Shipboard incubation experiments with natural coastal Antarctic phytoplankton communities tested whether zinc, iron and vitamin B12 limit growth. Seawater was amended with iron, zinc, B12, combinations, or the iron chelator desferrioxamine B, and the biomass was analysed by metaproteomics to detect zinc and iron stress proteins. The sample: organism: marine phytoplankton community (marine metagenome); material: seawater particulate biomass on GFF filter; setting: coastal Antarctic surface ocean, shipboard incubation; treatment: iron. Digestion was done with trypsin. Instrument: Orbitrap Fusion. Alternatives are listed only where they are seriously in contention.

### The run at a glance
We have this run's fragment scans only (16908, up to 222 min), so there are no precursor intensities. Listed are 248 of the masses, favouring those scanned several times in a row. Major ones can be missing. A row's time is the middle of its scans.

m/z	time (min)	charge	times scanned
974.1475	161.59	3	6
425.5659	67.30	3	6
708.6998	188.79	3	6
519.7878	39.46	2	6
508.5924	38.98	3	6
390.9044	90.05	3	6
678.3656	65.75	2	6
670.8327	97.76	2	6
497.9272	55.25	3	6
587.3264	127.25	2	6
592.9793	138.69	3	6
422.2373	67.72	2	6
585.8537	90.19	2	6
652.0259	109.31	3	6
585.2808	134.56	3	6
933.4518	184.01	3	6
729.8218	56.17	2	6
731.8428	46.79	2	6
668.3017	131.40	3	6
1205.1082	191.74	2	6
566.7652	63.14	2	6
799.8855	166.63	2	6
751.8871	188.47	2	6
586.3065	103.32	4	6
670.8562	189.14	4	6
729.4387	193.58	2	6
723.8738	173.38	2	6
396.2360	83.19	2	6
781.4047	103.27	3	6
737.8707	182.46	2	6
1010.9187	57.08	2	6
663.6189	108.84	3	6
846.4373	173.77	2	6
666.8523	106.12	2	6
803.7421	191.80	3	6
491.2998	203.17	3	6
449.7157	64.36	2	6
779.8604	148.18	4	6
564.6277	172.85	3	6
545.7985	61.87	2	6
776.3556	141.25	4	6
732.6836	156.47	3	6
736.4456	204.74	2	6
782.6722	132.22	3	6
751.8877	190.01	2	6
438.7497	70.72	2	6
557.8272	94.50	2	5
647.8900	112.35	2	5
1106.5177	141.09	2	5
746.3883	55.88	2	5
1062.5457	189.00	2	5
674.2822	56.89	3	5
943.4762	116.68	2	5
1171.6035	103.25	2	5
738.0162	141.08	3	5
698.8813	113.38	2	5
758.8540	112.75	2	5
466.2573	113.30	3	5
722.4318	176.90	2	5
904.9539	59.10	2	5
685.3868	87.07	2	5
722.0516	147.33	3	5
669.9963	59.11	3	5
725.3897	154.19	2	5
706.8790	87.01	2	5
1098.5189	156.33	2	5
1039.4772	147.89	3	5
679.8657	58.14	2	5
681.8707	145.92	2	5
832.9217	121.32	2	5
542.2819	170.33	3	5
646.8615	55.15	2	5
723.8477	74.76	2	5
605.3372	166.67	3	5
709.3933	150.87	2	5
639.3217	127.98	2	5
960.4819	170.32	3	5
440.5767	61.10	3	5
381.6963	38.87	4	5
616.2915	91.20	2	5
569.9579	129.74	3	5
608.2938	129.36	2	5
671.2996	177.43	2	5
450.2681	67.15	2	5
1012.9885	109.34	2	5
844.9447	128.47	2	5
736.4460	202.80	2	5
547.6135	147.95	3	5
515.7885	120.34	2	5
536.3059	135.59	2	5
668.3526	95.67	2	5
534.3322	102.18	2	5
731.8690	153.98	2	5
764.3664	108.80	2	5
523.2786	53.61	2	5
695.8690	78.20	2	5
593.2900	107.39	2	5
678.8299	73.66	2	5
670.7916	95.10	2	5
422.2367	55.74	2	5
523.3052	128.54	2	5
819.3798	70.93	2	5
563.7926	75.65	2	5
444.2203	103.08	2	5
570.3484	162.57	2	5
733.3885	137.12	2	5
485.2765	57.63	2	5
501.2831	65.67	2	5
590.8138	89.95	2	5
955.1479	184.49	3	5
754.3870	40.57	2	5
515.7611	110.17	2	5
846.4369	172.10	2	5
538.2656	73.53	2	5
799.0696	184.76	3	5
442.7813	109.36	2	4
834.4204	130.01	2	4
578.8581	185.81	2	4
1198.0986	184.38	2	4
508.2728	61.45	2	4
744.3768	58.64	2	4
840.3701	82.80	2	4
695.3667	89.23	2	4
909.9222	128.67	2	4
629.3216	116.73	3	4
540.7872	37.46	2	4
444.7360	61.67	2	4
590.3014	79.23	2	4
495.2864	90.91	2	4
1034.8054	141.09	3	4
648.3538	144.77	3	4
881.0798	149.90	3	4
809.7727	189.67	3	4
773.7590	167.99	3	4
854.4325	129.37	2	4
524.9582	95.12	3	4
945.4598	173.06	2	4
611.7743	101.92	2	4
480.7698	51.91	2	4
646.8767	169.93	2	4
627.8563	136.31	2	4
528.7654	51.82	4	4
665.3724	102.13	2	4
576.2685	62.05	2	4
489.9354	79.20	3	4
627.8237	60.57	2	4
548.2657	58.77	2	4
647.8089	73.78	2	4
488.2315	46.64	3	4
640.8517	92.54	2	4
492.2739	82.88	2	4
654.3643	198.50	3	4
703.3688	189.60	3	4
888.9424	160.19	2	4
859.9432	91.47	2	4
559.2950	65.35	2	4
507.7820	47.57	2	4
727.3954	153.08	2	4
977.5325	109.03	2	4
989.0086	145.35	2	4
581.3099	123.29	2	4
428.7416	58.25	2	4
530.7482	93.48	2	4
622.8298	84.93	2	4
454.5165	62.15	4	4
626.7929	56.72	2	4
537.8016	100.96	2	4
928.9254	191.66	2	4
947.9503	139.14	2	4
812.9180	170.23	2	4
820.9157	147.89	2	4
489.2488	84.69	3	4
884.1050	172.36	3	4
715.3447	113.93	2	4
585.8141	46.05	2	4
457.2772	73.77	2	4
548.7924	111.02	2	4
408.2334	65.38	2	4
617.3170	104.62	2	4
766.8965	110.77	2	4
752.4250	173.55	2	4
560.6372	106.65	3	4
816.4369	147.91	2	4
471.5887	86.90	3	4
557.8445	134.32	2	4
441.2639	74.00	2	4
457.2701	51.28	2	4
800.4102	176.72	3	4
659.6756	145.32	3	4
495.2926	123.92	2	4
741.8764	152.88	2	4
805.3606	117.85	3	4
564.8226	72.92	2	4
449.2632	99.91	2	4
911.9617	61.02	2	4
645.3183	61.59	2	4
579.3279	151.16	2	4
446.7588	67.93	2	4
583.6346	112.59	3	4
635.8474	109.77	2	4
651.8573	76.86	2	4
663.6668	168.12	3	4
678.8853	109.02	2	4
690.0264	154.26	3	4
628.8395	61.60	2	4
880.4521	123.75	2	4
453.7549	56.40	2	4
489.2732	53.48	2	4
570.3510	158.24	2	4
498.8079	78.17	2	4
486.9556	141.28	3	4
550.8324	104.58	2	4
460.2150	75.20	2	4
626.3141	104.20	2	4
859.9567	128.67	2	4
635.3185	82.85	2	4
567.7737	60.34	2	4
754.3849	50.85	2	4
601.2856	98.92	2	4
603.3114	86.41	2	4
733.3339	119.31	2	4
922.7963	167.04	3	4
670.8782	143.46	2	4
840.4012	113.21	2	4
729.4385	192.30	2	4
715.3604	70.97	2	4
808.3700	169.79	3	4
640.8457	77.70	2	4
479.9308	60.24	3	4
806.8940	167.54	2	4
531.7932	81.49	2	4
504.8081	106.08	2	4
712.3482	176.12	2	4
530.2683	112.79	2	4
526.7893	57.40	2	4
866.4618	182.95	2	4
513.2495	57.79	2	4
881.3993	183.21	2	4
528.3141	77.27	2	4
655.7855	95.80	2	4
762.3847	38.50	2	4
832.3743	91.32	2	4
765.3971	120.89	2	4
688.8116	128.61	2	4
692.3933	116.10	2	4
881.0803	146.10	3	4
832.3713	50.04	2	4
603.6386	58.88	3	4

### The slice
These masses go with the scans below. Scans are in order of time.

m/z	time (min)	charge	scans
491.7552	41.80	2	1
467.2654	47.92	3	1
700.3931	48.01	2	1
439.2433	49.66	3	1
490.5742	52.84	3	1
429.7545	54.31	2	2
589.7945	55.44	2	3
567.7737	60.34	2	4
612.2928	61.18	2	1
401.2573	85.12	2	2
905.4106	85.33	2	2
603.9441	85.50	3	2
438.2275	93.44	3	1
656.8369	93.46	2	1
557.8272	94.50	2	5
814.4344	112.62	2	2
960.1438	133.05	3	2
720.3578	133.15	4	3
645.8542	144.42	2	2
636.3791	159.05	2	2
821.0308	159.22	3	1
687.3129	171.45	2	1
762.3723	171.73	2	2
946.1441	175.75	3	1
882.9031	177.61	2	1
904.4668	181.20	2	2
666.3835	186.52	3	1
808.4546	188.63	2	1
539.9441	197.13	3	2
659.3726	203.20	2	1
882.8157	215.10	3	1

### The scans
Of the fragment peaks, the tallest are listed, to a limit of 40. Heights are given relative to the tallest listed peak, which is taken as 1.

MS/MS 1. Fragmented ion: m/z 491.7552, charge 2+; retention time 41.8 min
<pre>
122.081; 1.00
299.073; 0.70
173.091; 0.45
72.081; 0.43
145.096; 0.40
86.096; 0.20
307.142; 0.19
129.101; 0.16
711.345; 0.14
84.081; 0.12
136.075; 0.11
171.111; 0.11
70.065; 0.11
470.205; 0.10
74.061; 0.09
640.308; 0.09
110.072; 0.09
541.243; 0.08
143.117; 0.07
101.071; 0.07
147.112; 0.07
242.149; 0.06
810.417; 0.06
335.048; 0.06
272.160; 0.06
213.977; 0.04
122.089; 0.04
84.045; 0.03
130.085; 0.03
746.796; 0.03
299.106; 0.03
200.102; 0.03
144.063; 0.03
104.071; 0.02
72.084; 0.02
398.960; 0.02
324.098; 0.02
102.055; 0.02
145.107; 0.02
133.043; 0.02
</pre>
Candidates, best first:
* TAVAVAYC(+57.02)K 0.99
Assigned peaks: y1+ +K (147.11), y2+ +C(+57.02) (307.14), y3+ +Y (470.21), y4+ +A (541.24), y5+ +V (640.31), y6+ +A (711.35), y7+ +V (810.42), b2+ +TA (173.09), b3+ +V (272.16), y1-H2O+ (129.10), y1-NH3+ (130.09), a1+ (74.06), a2+ (145.10), internal AV-CO (143.12), internal AV (171.11), internal AVA (242.15), internal YC(+57.02) (324.10), immonium V (72.08), immonium K-NH3 (84.08), immonium C(cam) (133.04), immonium Y (136.08)

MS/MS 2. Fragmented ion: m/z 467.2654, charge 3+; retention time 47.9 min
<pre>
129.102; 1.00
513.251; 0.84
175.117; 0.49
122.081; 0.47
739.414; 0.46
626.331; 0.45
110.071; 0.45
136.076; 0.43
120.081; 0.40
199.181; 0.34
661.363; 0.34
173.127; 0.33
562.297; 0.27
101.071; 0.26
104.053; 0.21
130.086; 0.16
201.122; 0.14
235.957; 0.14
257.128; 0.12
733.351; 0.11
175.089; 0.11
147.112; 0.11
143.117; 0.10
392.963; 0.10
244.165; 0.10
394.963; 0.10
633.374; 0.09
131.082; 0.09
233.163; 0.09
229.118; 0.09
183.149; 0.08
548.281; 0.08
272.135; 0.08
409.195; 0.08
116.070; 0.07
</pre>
Candidates, best first:
* KYGGGVVLISHNR 0.90
Assigned peaks: y1+ +R (175.12), y4+ +SHN (513.25), y4++ (257.13), y5+ +I (626.33), y6+ +L (739.41), b6+ (562.30), b7+ +V (661.36), y2-NH3+ (272.14), y3-NH3+ (409.20), internal IS-CO (173.13), internal IS (201.12), immonium H (110.07), immonium Y (136.08)

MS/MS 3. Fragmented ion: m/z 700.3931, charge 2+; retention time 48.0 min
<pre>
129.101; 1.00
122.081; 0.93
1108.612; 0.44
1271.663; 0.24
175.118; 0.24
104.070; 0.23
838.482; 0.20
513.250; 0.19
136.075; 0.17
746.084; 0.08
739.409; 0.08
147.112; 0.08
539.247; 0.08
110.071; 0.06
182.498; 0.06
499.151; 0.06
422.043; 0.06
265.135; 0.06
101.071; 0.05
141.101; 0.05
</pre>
Same neutral mass as scan 2, at another charge and at about the same time. Shared peaks include that scan's y1+, y4+ and y6+.
Candidates, best first:
* KYGGGVVLISHNR 0.99
Assigned peaks: y1+ +R (175.12), y4+ +SHN (513.25), y6+ +LI (739.41), y7+ +V (838.48), y11+ (1108.61), y12+ +Y (1271.66), immonium H (110.07), immonium Y (136.08)

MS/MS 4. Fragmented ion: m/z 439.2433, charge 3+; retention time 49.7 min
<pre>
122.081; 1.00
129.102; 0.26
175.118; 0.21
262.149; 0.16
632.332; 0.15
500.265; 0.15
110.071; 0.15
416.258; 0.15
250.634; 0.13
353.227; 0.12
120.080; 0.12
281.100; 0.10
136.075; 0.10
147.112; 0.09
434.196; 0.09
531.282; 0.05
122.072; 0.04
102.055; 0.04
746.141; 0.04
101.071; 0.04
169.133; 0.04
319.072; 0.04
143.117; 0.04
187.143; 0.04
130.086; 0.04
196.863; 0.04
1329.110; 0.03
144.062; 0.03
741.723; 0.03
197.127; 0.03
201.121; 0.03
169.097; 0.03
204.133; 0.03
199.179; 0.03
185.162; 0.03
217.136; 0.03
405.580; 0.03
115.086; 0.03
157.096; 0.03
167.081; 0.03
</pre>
Candidates, best first:
* RPVM(+15.99)IATDVAAR 0.99
Assigned peaks: y1+ +R (175.12), y4+ +VAA (416.26), y5+ +D (531.28), y6+ +T (632.33), b3+ +RPV (353.23), b4+ +M(+15.99) (500.27), b4++ (250.63)

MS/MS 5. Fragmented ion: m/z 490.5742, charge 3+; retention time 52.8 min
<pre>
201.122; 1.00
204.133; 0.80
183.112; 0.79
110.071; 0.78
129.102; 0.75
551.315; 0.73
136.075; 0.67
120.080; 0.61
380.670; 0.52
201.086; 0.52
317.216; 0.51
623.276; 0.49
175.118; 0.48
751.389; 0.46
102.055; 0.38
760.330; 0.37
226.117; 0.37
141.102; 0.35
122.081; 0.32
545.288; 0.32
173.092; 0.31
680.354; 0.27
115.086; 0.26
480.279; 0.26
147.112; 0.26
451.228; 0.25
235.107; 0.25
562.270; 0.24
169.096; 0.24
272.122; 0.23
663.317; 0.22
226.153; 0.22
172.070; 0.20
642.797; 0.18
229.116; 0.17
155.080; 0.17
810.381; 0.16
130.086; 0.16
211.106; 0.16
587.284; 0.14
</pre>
Candidates, best first:
* APQAAGTIHGDFER 0.90
Assigned peaks: y1+ +R (175.12), y3+ +FE (451.23), y3++ (226.12), y5+ +GD (623.28), y6+ +H (760.33), y6++ (380.67), y11++ (587.28), b2+ +AP (169.10), y12-NH3++ (642.80), a2+ (141.10), immonium E (102.06), immonium H (110.07), immonium F (120.08)

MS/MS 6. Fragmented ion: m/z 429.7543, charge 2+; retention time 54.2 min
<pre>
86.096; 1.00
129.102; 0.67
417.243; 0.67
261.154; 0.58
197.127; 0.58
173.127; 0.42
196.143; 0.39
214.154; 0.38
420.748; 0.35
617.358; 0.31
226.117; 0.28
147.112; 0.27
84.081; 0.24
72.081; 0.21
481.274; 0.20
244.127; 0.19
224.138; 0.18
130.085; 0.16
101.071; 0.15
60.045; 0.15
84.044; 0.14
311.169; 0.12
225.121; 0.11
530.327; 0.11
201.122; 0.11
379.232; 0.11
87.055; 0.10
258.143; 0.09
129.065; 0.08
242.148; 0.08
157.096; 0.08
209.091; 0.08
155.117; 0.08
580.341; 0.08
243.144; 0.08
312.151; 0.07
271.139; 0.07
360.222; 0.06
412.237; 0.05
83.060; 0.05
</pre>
Candidates, best first:
* QLSIGVNK 0.99
Assigned peaks: y1+ +K (147.11), y2+ +N (261.15), y3+ +V (360.22), y4+ +G (417.24), y5+ +I (530.33), y6+ +S (617.36), b2+ +QL (242.15), y1-H2O+ (129.10), y1-NH3+ (130.09), y2-H2O+ (243.14), y2-NH3+ (244.13), b2-H2O+ (224.14), b2-NH3+ (225.12), b3-H2O+ (311.17), b3-NH3+ (312.15), b5-H2O+ (481.27), b6-H2O+ (580.34), a1+ (101.07), a2+ (214.15), prec-H2O++ (420.75), internal GV (157.10), internal LS-CO (173.13), internal LS (201.12), internal SIG (258.14), internal GVN (271.14), immonium S (60.05), immonium V (72.08), immonium Q-NH3 (84.04), immonium K-NH3 (84.08), immonium L/I (86.10), immonium N (87.06)

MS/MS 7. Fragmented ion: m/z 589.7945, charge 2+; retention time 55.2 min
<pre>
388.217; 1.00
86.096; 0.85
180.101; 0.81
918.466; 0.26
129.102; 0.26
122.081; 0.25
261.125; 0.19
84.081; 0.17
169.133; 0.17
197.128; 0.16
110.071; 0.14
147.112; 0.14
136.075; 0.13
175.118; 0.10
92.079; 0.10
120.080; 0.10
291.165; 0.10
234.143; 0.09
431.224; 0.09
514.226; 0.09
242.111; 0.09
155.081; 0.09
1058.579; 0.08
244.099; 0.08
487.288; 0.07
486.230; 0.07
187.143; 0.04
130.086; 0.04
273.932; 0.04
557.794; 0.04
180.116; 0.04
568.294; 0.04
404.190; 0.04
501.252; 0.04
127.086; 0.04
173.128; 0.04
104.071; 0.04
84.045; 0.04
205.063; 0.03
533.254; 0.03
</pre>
Candidates, best first:
* IM(+15.99)GPNYVPGSK 0.99
Assigned peaks: y1+ +K (147.11), y2+ +S (234.14), y3+ +G (291.17), y4+ +P (388.22), y5+ +V (487.29), y8++ +PNY (431.22), y9+ +G (918.47), y10++ +M(+15.99) (533.25), b2+ +IM(+15.99) (261.13), y1-H2O+ (129.10), y1-NH3+ (130.09), y10-CH4SO++ (501.25), b2-CH4SO+ (197.13), prec-CH4SO++ (557.79), internal GP-CO (127.09), internal GP (155.08), internal M(+15.99)G (205.06), internal PGS (242.11), immonium K-NH3 (84.08), immonium L/I (86.10), immonium Y (136.08)

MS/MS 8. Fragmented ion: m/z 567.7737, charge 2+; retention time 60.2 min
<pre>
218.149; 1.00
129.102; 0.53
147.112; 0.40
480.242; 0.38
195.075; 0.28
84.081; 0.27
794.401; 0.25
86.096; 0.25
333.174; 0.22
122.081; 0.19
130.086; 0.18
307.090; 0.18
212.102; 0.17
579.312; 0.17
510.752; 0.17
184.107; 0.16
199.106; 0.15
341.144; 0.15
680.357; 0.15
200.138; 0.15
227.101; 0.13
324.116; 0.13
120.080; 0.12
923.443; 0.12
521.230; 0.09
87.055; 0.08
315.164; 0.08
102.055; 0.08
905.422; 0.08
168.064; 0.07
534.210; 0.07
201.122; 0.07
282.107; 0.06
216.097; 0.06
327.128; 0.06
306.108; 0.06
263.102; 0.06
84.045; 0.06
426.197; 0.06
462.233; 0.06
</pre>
Candidates, best first:
* NPENTVFDAK 0.99
Assigned peaks: y1+ +K (147.11), y2+ +A (218.15), y3+ +D (333.17), y4+ +F (480.24), y5+ +V (579.31), y6+ +T (680.36), y7+ +N (794.40), y8+ +E (923.44), y9++ +P (510.75), b2+ +NP (212.10), b3+ +E (341.14), y1-H2O+ (129.10), y1-NH3+ (130.09), y2-H2O+ (200.14), y2-NH3+ (201.12), y3-H2O+ (315.16), y4-H2O+ (462.23), b2-NH3+ (195.08), b3-NH3+ (324.12), a1+ (87.06), a2+ (184.11), internal PE-CO (199.11), internal NT (216.10), internal PE (227.10), internal FD (263.10), immonium E-H2O (84.05), immonium K-NH3 (84.08), immonium E (102.06), immonium F (120.08)

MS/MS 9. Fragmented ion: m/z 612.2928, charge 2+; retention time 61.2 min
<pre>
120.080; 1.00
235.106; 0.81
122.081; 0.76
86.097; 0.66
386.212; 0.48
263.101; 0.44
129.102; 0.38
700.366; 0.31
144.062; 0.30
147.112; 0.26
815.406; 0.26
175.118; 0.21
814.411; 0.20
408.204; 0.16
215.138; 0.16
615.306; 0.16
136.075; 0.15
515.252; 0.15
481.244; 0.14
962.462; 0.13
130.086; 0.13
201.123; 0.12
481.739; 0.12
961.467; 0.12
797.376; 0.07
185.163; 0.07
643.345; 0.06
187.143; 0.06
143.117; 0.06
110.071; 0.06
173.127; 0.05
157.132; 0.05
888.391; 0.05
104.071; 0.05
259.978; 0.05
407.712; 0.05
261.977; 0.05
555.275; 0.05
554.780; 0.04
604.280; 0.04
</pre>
Candidates, best first:
* DFFNGKEPNR 0.99
Assigned peaks: y1+ +R (175.12), y3+ +PN (386.21), y4+ +E (515.25), y5+ +K (643.35), y6+ +G (700.37), y7+ +N (814.41), y7++ (407.71), y8+ +F (961.47), y8++ (481.24), y9++ +F (554.78), b2+ +DF (263.10), y7-NH3+ (797.38), a2+ (235.11), immonium F (120.08), y8+ isotope (962.46)

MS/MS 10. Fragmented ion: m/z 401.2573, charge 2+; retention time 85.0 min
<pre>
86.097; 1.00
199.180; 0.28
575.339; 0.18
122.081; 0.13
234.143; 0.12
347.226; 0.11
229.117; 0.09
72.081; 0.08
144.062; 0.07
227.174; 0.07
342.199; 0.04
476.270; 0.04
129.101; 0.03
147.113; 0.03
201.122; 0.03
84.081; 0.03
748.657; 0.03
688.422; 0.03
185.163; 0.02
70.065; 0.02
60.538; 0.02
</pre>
Candidates, best first: no reliable match

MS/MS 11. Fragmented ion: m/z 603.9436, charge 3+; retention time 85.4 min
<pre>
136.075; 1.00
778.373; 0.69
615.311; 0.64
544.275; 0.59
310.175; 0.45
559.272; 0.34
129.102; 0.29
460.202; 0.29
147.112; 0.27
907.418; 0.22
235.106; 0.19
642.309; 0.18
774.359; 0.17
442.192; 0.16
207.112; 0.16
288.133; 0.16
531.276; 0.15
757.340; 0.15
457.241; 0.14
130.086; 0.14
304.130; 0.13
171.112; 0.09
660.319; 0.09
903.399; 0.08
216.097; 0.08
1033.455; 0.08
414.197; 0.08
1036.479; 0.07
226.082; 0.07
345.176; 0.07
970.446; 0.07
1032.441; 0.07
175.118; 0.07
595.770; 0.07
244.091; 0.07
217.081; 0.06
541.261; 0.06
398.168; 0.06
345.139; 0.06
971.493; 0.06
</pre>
Candidates, best first:
* KSEDVTNEEYASFYK 0.99
Assigned peaks: y1+ +K (147.11), y2+ +Y (310.18), y3+ +F (457.24), y4+ +S (544.28), y5+ +A (615.31), y6+ +Y (778.37), y7+ +E (907.42), b3+ +KSE (345.18), b4+ +D (460.20), b5+ +V (559.27), b6+ +T (660.32), b7+ +N (774.36), b8+ +E (903.40), b9+ +E (1032.44), y1-H2O+ (129.10), y1-NH3+ (130.09), b4-H2O+ (442.19), b5-H2O+ (541.26), b6-H2O+ (642.31), b7-NH3+ (757.34), a5+ (531.28), internal YA-CO (207.11), internal TN (216.10), internal SE (217.08), internal NE-H2O (226.08), internal YA (235.11), internal NE (244.09), internal TNE (345.14), internal SFY (398.17), immonium Y (136.08)

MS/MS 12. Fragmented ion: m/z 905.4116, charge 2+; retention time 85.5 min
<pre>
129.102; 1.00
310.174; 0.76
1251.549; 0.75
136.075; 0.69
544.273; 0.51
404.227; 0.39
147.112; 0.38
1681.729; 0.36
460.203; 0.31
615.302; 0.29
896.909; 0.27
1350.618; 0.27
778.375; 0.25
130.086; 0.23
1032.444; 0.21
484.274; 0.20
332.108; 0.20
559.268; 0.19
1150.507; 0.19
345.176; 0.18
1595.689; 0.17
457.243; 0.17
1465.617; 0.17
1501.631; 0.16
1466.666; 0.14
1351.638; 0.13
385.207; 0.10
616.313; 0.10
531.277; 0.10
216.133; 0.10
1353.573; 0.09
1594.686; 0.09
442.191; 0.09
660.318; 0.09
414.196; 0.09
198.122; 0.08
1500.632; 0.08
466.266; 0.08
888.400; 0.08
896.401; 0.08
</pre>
The same neutral mass as scan 11, in a different charge state and at about the same time. The peaks in common include scan 11's b5+, b6+, b9+, y1+, y2+, y3+, y4+ and y6+.
Candidates, best first:
* KSEDVTNEEYASFYK 0.99
Assigned peaks: y1+ +K (147.11), y2+ +Y (310.17), y3+ +F (457.24), y4+ +S (544.27), y6+ +YA (778.38), y9+ +NEE (1150.51), y10+ +T (1251.55), y11+ +V (1350.62), y13+ +ED (1594.69), y14+ +S (1681.73), b2+ +KS (216.13), b3+ +E (345.18), b4+ +D (460.20), b5+ +V (559.27), b6+ +T (660.32), b9+ +NEE (1032.44), b12+ +YAS (1353.57), b13+ +F (1500.63), y1-H2O+ (129.10), y1-NH3+ (130.09), b2-H2O+ (198.12), b4-H2O+ (442.19), a5+ (531.28), prec-H2O++ (896.40), internal SED (332.11), immonium Y (136.08), y13+ isotope (1595.69)

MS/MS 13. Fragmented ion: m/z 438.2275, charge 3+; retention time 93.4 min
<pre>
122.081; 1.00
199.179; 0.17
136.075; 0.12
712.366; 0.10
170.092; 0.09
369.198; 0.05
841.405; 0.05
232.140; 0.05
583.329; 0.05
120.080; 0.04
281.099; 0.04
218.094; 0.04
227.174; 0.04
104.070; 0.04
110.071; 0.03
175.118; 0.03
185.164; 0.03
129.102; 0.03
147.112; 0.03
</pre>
Candidates, best first:
* LLNMEETLHGR 0.98
Assigned peaks: y1+ +R (175.12), y2+ +G (232.14), y3+ +H (369.20), y5+ +TL (583.33), y6+ +E (712.37), y7+ +E (841.41), b2+ +LL (227.17), a2+ (199.18), immonium H (110.07)

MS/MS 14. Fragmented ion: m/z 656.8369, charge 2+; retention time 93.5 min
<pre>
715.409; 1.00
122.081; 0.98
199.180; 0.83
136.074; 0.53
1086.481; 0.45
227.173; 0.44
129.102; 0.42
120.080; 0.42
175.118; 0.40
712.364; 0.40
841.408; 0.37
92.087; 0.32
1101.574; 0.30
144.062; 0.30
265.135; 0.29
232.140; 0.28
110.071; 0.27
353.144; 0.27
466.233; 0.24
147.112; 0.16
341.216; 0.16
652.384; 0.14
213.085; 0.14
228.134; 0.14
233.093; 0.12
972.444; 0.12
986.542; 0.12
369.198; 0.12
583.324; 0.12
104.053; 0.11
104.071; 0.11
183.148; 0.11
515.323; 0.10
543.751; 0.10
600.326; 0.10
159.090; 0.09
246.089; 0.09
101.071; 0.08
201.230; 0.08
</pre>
Same neutral mass as scan 13, at another charge and at about the same time. Recurring here: that scan's b2+, y1+, y2+, y3+, y5+, y6+ and y7+.
Candidates, best first:
* LLNMEETLHGR 0.99
Assigned peaks: y1+ +R (175.12), y2+ +G (232.14), y3+ +H (369.20), y5+ +TL (583.32), y6+ +E (712.36), y7+ +E (841.41), y8+ +M (972.44), y9+ +N (1086.48), y9++ (543.75), b2+ +LL (227.17), b3+ +N (341.22), a2+ (199.18), immonium M (104.05), immonium H (110.07)

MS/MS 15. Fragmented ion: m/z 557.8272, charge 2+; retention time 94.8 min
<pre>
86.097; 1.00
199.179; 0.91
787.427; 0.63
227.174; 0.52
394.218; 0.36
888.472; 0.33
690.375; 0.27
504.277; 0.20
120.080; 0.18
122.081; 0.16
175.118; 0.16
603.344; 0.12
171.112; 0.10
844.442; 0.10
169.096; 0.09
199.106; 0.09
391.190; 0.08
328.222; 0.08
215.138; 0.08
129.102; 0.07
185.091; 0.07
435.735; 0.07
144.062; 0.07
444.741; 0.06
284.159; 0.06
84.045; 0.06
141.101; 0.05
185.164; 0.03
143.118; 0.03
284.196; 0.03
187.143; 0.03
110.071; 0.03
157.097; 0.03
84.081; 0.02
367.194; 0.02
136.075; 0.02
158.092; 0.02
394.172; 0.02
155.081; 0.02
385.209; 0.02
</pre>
Candidates, best first:
* LITPSILSDR 0.80
* none of these 0.20
Assigned peaks: y1+ +R (175.12), y5+ (603.34), y6+ +S (690.38), y7+ +P (787.43), y7++ (394.22), y8+ +T (888.47), y8++ (444.74), b2+ +LI (227.17), b3+ +T (328.22), y1-NH3+ (158.09), y7-H2O++ (385.21), y8-H2O++ (435.74), a2+ (199.18), internal PS-CO (157.10), internal TP-CO (171.11), internal PS (185.09), internal IT-CO (187.14), internal TP (199.11), internal IT (215.14), immonium L/I (86.10)

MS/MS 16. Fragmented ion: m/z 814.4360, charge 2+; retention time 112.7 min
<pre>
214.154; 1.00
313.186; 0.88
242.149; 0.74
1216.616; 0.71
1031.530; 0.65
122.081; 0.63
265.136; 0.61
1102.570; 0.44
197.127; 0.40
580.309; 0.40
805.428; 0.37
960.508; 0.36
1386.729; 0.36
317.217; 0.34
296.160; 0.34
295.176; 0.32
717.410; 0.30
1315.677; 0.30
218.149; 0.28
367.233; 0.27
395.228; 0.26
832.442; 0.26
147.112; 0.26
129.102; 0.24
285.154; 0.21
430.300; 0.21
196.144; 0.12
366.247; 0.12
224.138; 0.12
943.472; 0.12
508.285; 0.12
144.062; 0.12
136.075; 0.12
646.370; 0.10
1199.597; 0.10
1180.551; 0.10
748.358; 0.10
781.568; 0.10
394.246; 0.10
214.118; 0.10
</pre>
Candidates, best first:
* QLAVNAAQDATDIVAK 0.99
Assigned peaks: y1+ +K (147.11), y2+ +A (218.15), y3+ +V (317.22), y4+ +I (430.30), y6+ +TD (646.37), y7+ +A (717.41), y8+ +D (832.44), y9+ +Q (960.51), y10+ +A (1031.53), y11+ +A (1102.57), y12+ +N (1216.62), y13+ +V (1315.68), y14+ +A (1386.73), b2+ +QL (242.15), b3+ +A (313.19), y1-H2O+ (129.10), y9-NH3+ (943.47), y12-NH3+ (1199.60), b2-H2O+ (224.14), b3-H2O+ (295.18), b3-NH3+ (296.16), b4-H2O+ (394.25), b4-NH3+ (395.23), b5-H2O+ (508.29), b6-NH3+ (580.31), b12-H2O+ (1180.55), a2+ (214.15), prec-H2O++ (805.43), internal VN (214.12), internal AVN (285.15)

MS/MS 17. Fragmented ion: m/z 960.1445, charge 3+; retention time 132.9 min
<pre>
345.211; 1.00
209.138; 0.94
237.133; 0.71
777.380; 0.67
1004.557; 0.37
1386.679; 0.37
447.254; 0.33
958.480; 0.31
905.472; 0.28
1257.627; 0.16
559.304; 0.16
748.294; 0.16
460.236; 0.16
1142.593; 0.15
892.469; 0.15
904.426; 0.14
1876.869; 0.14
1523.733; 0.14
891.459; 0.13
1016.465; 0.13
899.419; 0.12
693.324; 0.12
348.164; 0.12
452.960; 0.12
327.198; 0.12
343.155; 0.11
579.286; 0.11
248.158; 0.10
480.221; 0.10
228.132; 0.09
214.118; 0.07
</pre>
Candidates, best first:
* HVENVNVLVSTYHDEALGDVQVDPTK 0.99
Assigned peaks: y2+ +TK (248.16), y3+ +P (345.21), y4+ +D (460.24), y5+ +V (559.30), y9+ (958.48), y11+ +AL (1142.59), y13+ +DE (1386.68), y14+ +H (1523.73), b2+ +HV (237.13), b4+ +EN (480.22), b5+ +V (579.29), b6+ +N (693.32), b8+ +VL (905.47), b9+ +V (1004.56), b16++ (904.43), y3-H2O+ (327.20), b3-H2O+ (348.16), a2+ (209.14), internal NV (214.12), internal VQ (228.13)

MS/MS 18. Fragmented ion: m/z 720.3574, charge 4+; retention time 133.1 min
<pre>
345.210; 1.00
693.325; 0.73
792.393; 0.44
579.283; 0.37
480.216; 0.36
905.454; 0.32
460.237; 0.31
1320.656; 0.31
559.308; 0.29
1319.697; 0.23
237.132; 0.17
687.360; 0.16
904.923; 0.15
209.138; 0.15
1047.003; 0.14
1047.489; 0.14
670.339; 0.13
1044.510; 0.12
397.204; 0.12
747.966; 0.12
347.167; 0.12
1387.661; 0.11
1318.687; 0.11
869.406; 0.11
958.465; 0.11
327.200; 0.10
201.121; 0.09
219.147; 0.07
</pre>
Same neutral mass as scan 17, in a different charge state and at about the same time. The peaks in common include scan 17's b2+, b4+, b5+, b6+, y3+, y4+ and y5+.
Candidates, best first:
* HVENVNVLVSTYHDEALGDVQVDPTK 0.90
Assigned peaks: y3+ +PTK (345.21), y4+ +D (460.24), y5+ +V (559.31), y6+ +Q (687.36), b2+ +HV (237.13), b4+ +EN (480.22), b5+ +V (579.28), b6+ +N (693.33), b6++ (347.17), b7+ +V (792.39), y3-H2O+ (327.20), y6-NH3+ (670.34), a2+ (209.14)

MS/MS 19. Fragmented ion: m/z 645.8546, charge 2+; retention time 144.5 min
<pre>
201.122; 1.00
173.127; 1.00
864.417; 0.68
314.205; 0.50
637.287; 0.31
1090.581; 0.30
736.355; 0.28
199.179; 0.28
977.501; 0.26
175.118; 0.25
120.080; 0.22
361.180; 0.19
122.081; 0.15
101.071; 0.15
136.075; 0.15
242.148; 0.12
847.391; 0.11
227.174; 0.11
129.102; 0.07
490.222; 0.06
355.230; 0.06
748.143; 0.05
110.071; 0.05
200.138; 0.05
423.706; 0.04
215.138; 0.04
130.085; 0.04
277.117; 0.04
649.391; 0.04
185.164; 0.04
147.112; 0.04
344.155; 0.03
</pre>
Candidates, best first:
* TVLIQVFEGER 0.99
Assigned peaks: y1+ +R (175.12), y3+ +GE (361.18), y4+ +E (490.22), y5+ +F (637.29), y6+ +V (736.36), y7+ +Q (864.42), y8+ +I (977.50), y9+ +L (1090.58), b2+ +TV (201.12), b3+ +L (314.21), y3-NH3+ (344.16), y7-NH3+ (847.39), y7-H2O++ (423.71), a2+ (173.13), internal LI-CO (199.18), internal LI (227.17), internal IQ (242.15), internal FE (277.12), internal LIQ (355.23), immonium Q (101.07), immonium F (120.08)

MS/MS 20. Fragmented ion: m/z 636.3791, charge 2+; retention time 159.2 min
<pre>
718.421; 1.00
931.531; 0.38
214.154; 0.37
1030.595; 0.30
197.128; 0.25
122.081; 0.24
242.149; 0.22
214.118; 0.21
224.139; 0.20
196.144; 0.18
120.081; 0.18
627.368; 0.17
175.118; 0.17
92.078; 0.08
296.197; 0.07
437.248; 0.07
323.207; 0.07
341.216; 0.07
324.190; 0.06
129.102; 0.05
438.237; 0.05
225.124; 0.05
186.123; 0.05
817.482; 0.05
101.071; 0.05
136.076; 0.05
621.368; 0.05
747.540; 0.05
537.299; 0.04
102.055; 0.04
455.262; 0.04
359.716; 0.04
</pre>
Candidates, best first:
* QLVNVPSFLVR 0.99
Assigned peaks: y1+ +R (175.12), y5+ (621.37), y6+ +P (718.42), y6++ (359.72), y7+ +V (817.48), y8+ +N (931.53), y9+ +V (1030.60), b2+ +QL (242.15), b3+ +V (341.22), b4+ +N (455.26), b2-H2O+ (224.14), b2-NH3+ (225.12), b3-H2O+ (323.21), b3-NH3+ (324.19), b4-H2O+ (437.25), b4-NH3+ (438.24), b5-NH3+ (537.30), a1+ (101.07), a2+ (214.15), prec-H2O++ (627.37), internal VN-CO (186.12), internal VP (197.13), internal VN (214.12), immonium F (120.08)

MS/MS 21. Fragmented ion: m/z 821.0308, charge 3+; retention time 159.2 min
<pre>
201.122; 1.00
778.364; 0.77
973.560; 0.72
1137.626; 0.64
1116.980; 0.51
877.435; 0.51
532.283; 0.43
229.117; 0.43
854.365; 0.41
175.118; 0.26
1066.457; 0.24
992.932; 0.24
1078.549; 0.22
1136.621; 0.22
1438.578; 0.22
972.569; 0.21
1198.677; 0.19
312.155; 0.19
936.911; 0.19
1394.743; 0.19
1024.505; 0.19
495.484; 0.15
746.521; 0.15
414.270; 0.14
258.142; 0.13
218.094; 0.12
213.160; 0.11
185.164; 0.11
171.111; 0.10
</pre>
Candidates, best first:
* DITFNYASTDTADFVETATSNR plus a sodium ion in place of a proton (+21.982 Da), site not determined 0.40
* none of these 0.60
Assigned peaks: y1+ +R (175.12), y7+ (778.36), y8+ +V (877.44), y9+ +F (1024.51), y16++ (854.37), y18++ +NY (992.93), y19++ +F (1066.46), y20++ +T (1116.98), b2+ +DI (229.12), b3-H2O+ (312.16), a2+ (201.12)

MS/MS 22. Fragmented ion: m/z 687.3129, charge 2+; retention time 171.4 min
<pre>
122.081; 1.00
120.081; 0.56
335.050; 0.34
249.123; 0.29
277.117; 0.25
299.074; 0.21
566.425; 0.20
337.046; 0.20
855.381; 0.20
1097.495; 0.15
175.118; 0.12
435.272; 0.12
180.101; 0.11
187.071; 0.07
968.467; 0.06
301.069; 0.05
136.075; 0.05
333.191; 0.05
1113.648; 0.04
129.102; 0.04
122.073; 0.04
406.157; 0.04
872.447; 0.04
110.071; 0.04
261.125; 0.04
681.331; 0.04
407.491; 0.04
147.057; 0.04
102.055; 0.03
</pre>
Candidates, best first:
* FEELC(+71.04)MDLFR 0.90
Assigned peaks: y1+ +R (175.12), y3+ +LF (435.27), y5+ +MD (681.33), y6+ +C(+71.04) (855.38), y7+ +L (968.47), y8+ +E (1097.50), b2+ +FE (277.12), b3+ +E (406.16), a2+ (249.12), immonium E (102.06), immonium F (120.08)

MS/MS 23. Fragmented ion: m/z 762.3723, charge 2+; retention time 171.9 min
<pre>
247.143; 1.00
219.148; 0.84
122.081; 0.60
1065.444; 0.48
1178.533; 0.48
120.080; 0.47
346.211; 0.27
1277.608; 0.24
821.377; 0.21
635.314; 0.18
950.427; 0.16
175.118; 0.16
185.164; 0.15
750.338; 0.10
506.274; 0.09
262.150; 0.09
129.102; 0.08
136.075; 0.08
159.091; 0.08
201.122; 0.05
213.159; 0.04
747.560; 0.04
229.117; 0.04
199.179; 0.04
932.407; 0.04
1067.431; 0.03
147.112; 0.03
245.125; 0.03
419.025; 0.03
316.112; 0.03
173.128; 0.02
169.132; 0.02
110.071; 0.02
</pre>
Candidates, best first:
* MLVIDEADEMLSR via the M+2 peak 0.99
Assigned peaks: y1+ +R (175.12), y2+ +S (262.15), y4+ +ML (506.27), y5+ +E (635.31), y6+ +D (750.34), y7+ +A (821.38), y8+ +E (950.43), y9+ +D (1065.44), y10+ +I (1178.53), y11+ +V (1277.61), y2-NH3+ (245.13), y8-H2O+ (932.41), internal DEA (316.11)

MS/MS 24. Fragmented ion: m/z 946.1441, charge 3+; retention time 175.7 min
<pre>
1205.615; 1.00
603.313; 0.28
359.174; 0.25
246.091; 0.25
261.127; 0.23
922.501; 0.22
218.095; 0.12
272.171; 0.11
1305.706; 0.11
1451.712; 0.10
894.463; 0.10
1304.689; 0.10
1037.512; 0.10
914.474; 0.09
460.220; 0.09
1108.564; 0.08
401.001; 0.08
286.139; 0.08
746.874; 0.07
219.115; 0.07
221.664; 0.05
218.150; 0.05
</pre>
Candidates, best first:
* NMITGASQADVALIM(+15.99)VPADGNFTTAIAK 0.90
Assigned peaks: y2+ +AK (218.15), y9+ (922.50), y11+ +AD (1108.56), y12+ +P (1205.62), y12++ (603.31), y13+ +V (1304.69), y14+ +M(+15.99) (1451.71), b2+ +NM (246.09), b3+ +I (359.17), b4+ +T (460.22), a2+ (218.10), internal IM(+15.99) (261.13), internal ADV (286.14)

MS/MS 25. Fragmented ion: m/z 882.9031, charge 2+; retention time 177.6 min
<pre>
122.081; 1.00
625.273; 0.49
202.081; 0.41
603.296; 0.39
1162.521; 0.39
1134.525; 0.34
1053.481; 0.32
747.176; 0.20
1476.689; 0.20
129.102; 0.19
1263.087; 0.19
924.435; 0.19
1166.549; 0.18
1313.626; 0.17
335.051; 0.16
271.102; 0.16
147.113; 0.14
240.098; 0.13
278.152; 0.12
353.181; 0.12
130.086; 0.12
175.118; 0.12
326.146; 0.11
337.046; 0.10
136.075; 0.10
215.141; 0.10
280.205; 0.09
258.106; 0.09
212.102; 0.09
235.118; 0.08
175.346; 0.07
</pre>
Candidates, best first:
* NSSYFIEWIPNNMK + a sodium ion in place of a proton (+21.982 Da) (site open) 0.90
Assigned peaks: y1+ +K (147.11), y2+ +M (278.15), y5+ +PNN (603.30), y8+ +E(+21.98)WI (1053.48), y9+ +I (1166.55), y10+ +F (1313.63), y11+ +Y (1476.69), b2+ +NS (202.08), b9+ (1162.52), y1-H2O+ (129.10), y1-NH3+ (130.09), b3-H2O+ (271.10), a9+ (1134.53), internal PN (212.10), internal PNN (326.15), immonium Y (136.08)

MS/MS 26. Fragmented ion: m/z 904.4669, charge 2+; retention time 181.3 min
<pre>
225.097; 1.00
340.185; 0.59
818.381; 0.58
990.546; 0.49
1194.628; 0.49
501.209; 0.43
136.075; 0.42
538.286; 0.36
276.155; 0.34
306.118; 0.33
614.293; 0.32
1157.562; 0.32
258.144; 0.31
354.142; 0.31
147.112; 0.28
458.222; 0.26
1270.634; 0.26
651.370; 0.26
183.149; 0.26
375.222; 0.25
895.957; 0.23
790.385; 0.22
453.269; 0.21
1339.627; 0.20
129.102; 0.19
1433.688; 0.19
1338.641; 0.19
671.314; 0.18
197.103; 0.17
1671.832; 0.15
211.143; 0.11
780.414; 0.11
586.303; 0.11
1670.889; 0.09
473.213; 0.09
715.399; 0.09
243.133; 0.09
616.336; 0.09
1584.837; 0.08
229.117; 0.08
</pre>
Candidates, best first:
* HSEFIGFPIELYVEK 0.99
Assigned peaks: y1+ +K (147.11), y2+ +E (276.16), y3+ +V (375.22), y4+ +Y (538.29), y5+ +L (651.37), y6+ +E (780.41), y8+ +PI (990.55), y10+ +GF (1194.63), y14+ (1670.89), b2+ +HS (225.10), b3+ +E (354.14), b4+ +F (501.21), b5+ +I (614.29), b6+ +G (671.31), b7+ +F (818.38), b8++ +P (458.22), b10+ +IE (1157.56), b11+ +L (1270.63), y1-H2O+ (129.10), y2-H2O+ (258.14), a2+ (197.10), a4+ (473.21), a7+ (790.39), prec-NH3++ (895.96), internal PI-CO (183.15), internal PI (211.14), internal VE (229.12), internal IE (243.13), internal PIE (340.19), internal PIEL (453.27), internal PIELY (616.34), internal PIELYV (715.40), immonium Y (136.08)

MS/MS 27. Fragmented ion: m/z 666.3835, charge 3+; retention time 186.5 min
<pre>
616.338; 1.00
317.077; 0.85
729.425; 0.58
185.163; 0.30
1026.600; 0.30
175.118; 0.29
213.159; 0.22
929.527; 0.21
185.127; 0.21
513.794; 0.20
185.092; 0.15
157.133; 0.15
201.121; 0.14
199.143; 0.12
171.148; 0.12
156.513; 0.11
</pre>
Candidates, best first:
* VLSSIIAATDPSLLAQIER 0.90
Assigned peaks: y1+ +R (175.12), y5+ (616.34), y6+ +L (729.43), y8+ +SL (929.53), y9+ +P (1026.60), y9++ (513.79), b2+ +VL (213.16), a2+ (185.16), internal IA-CO (157.13), internal PS (185.09), internal IA (185.13), internal LS (201.12)

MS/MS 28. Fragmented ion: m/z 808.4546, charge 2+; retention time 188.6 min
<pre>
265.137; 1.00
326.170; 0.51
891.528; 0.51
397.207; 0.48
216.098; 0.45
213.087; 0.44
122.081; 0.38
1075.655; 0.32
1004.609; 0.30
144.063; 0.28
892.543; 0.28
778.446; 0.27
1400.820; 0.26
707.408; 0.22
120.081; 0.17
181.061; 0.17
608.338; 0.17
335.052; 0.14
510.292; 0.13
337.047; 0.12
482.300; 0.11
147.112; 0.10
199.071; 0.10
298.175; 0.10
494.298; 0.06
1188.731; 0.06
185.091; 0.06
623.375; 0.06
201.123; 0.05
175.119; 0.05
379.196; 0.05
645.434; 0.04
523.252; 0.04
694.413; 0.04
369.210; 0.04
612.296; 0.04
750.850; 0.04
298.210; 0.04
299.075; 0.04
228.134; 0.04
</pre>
Candidates, best first:
* SQPDLAILAVNTFVK 0.99
Assigned peaks: y1+ +K (147.11), y4+ +TFV (494.30), y5+ +N (608.34), y6+ +V (707.41), y7+ +A (778.45), y8+ +L (891.53), y9+ +I (1004.61), y10+ +A (1075.66), y11+ +L (1188.73), y13+ +PD (1400.82), b2+ +SQ (216.10), b6+ (612.30), b2-NH3+ (199.07), b5-H2O+ (523.25), internal LAI (298.21), internal PDL (326.17), internal PDLA (397.21), internal PDLAI (510.29), internal PDLAIL (623.38), immonium F (120.08)

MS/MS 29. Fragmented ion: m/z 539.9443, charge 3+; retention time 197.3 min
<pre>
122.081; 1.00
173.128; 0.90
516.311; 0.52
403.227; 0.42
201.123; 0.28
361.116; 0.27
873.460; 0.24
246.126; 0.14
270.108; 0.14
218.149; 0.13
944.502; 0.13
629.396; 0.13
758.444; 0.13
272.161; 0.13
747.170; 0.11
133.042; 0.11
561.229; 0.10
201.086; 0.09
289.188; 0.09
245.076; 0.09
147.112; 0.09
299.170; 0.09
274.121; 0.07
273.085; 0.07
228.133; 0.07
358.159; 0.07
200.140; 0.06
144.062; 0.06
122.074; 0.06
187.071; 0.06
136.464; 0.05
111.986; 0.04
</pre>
Candidates, best first:
* TVAEC(+57.02)LADELINAAK 0.99
Assigned peaks: y1+ +K (147.11), y2+ +A (218.15), y3+ +A (289.19), y4+ +N (403.23), y5+ +I (516.31), y6+ +L (629.40), y7+ +E (758.44), y8+ +D (873.46), y9+ +A (944.50), b2+ +TV (201.12), b3+ +A (272.16), b5+ +EC(+57.02) (561.23), y2-H2O+ (200.14), a2+ (173.13), internal AD (187.07), internal AE (201.09), internal IN (228.13), internal DE (245.08), internal C(+57.02)L-CO (246.13), internal C(+57.02)L (274.12), internal INA (299.17), internal DEL (358.16), internal AEC(+57.02) (361.12), immonium C(cam) (133.04)

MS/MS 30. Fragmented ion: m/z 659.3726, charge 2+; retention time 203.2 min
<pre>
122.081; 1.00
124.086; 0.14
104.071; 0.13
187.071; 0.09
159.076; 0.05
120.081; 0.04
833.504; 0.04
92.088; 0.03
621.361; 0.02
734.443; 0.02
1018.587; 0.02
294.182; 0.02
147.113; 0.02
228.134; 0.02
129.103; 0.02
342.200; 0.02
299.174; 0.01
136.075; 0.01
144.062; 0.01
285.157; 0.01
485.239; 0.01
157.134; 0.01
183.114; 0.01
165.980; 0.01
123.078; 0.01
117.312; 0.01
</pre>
Candidates, best first:
* DALNAVILDVFK 0.99
Assigned peaks: y1+ +K (147.11), y2+ +F (294.18), y5+ +LDV (621.36), y6+ +I (734.44), y7+ +V (833.50), y9+ +NA (1018.59), b2+ +DA (187.07), b5+ +LNA (485.24), y1-H2O+ (129.10), a2+ (159.08), immonium F (120.08)

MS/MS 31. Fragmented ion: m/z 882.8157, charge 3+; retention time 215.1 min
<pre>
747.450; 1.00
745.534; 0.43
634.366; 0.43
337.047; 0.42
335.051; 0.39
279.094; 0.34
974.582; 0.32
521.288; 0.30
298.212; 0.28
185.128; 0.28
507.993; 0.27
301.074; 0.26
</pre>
Candidates, best first:
* AILAQSGDKDFAVDIQNIILAFAGR 0.90
Assigned peaks: y6+ (634.37), y7+ +I (747.45), y9+ +NI (974.58), b2+ +AI (185.13), b3+ +L (298.21)

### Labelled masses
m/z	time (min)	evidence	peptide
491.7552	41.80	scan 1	TAVAVAYC(+57.02)K
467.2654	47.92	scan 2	KYGGGVVLISHNR
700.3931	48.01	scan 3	KYGGGVVLISHNR
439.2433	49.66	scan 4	RPVM(+15.99)IATDVAAR
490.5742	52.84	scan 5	APQAAGTIHGDFER
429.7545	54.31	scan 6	QLSIGVNK
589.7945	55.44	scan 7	IM(+15.99)GPNYVPGSK
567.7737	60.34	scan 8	NPENTVFDAK
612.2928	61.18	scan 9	DFFNGKEPNR
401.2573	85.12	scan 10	no label
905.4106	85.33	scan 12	KSEDVTNEEYASFYK
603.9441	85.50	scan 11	KSEDVTNEEYASFYK
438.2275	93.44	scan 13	LLNMEETLHGR
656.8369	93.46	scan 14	LLNMEETLHGR
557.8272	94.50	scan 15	LITPSILSDR (uncertain)
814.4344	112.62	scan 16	QLAVNAAQDATDIVAK
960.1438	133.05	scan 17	HVENVNVLVSTYHDEALGDVQVDPTK
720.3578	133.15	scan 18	HVENVNVLVSTYHDEALGDVQVDPTK
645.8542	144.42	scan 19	TVLIQVFEGER
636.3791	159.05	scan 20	QLVNVPSFLVR
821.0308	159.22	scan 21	DITFNYASTDTADFVETATSNR and a sodium ion in place of a proton (+21.982 Da), position not fixed by the fragments (only a guess)
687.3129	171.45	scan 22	FEELC(+71.04)MDLFR
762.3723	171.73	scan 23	MLVIDEADEMLSR via the M+2 peak
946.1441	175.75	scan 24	NMITGASQADVALIM(+15.99)VPADGNFTTAIAK
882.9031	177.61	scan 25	NSSYFIEWIPNNMK with a sodium ion in place of a proton (+21.982 Da); the site is not settled
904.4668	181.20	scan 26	HSEFIGFPIELYVEK
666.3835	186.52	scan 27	VLSSIIAATDPSLLAQIER
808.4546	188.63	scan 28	SQPDLAILAVNTFVK
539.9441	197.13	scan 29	TVAEC(+57.02)LADELINAAK
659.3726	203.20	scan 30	DALNAVILDVFK
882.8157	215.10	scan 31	AILAQSGDKDFAVDIQNIILAFAGR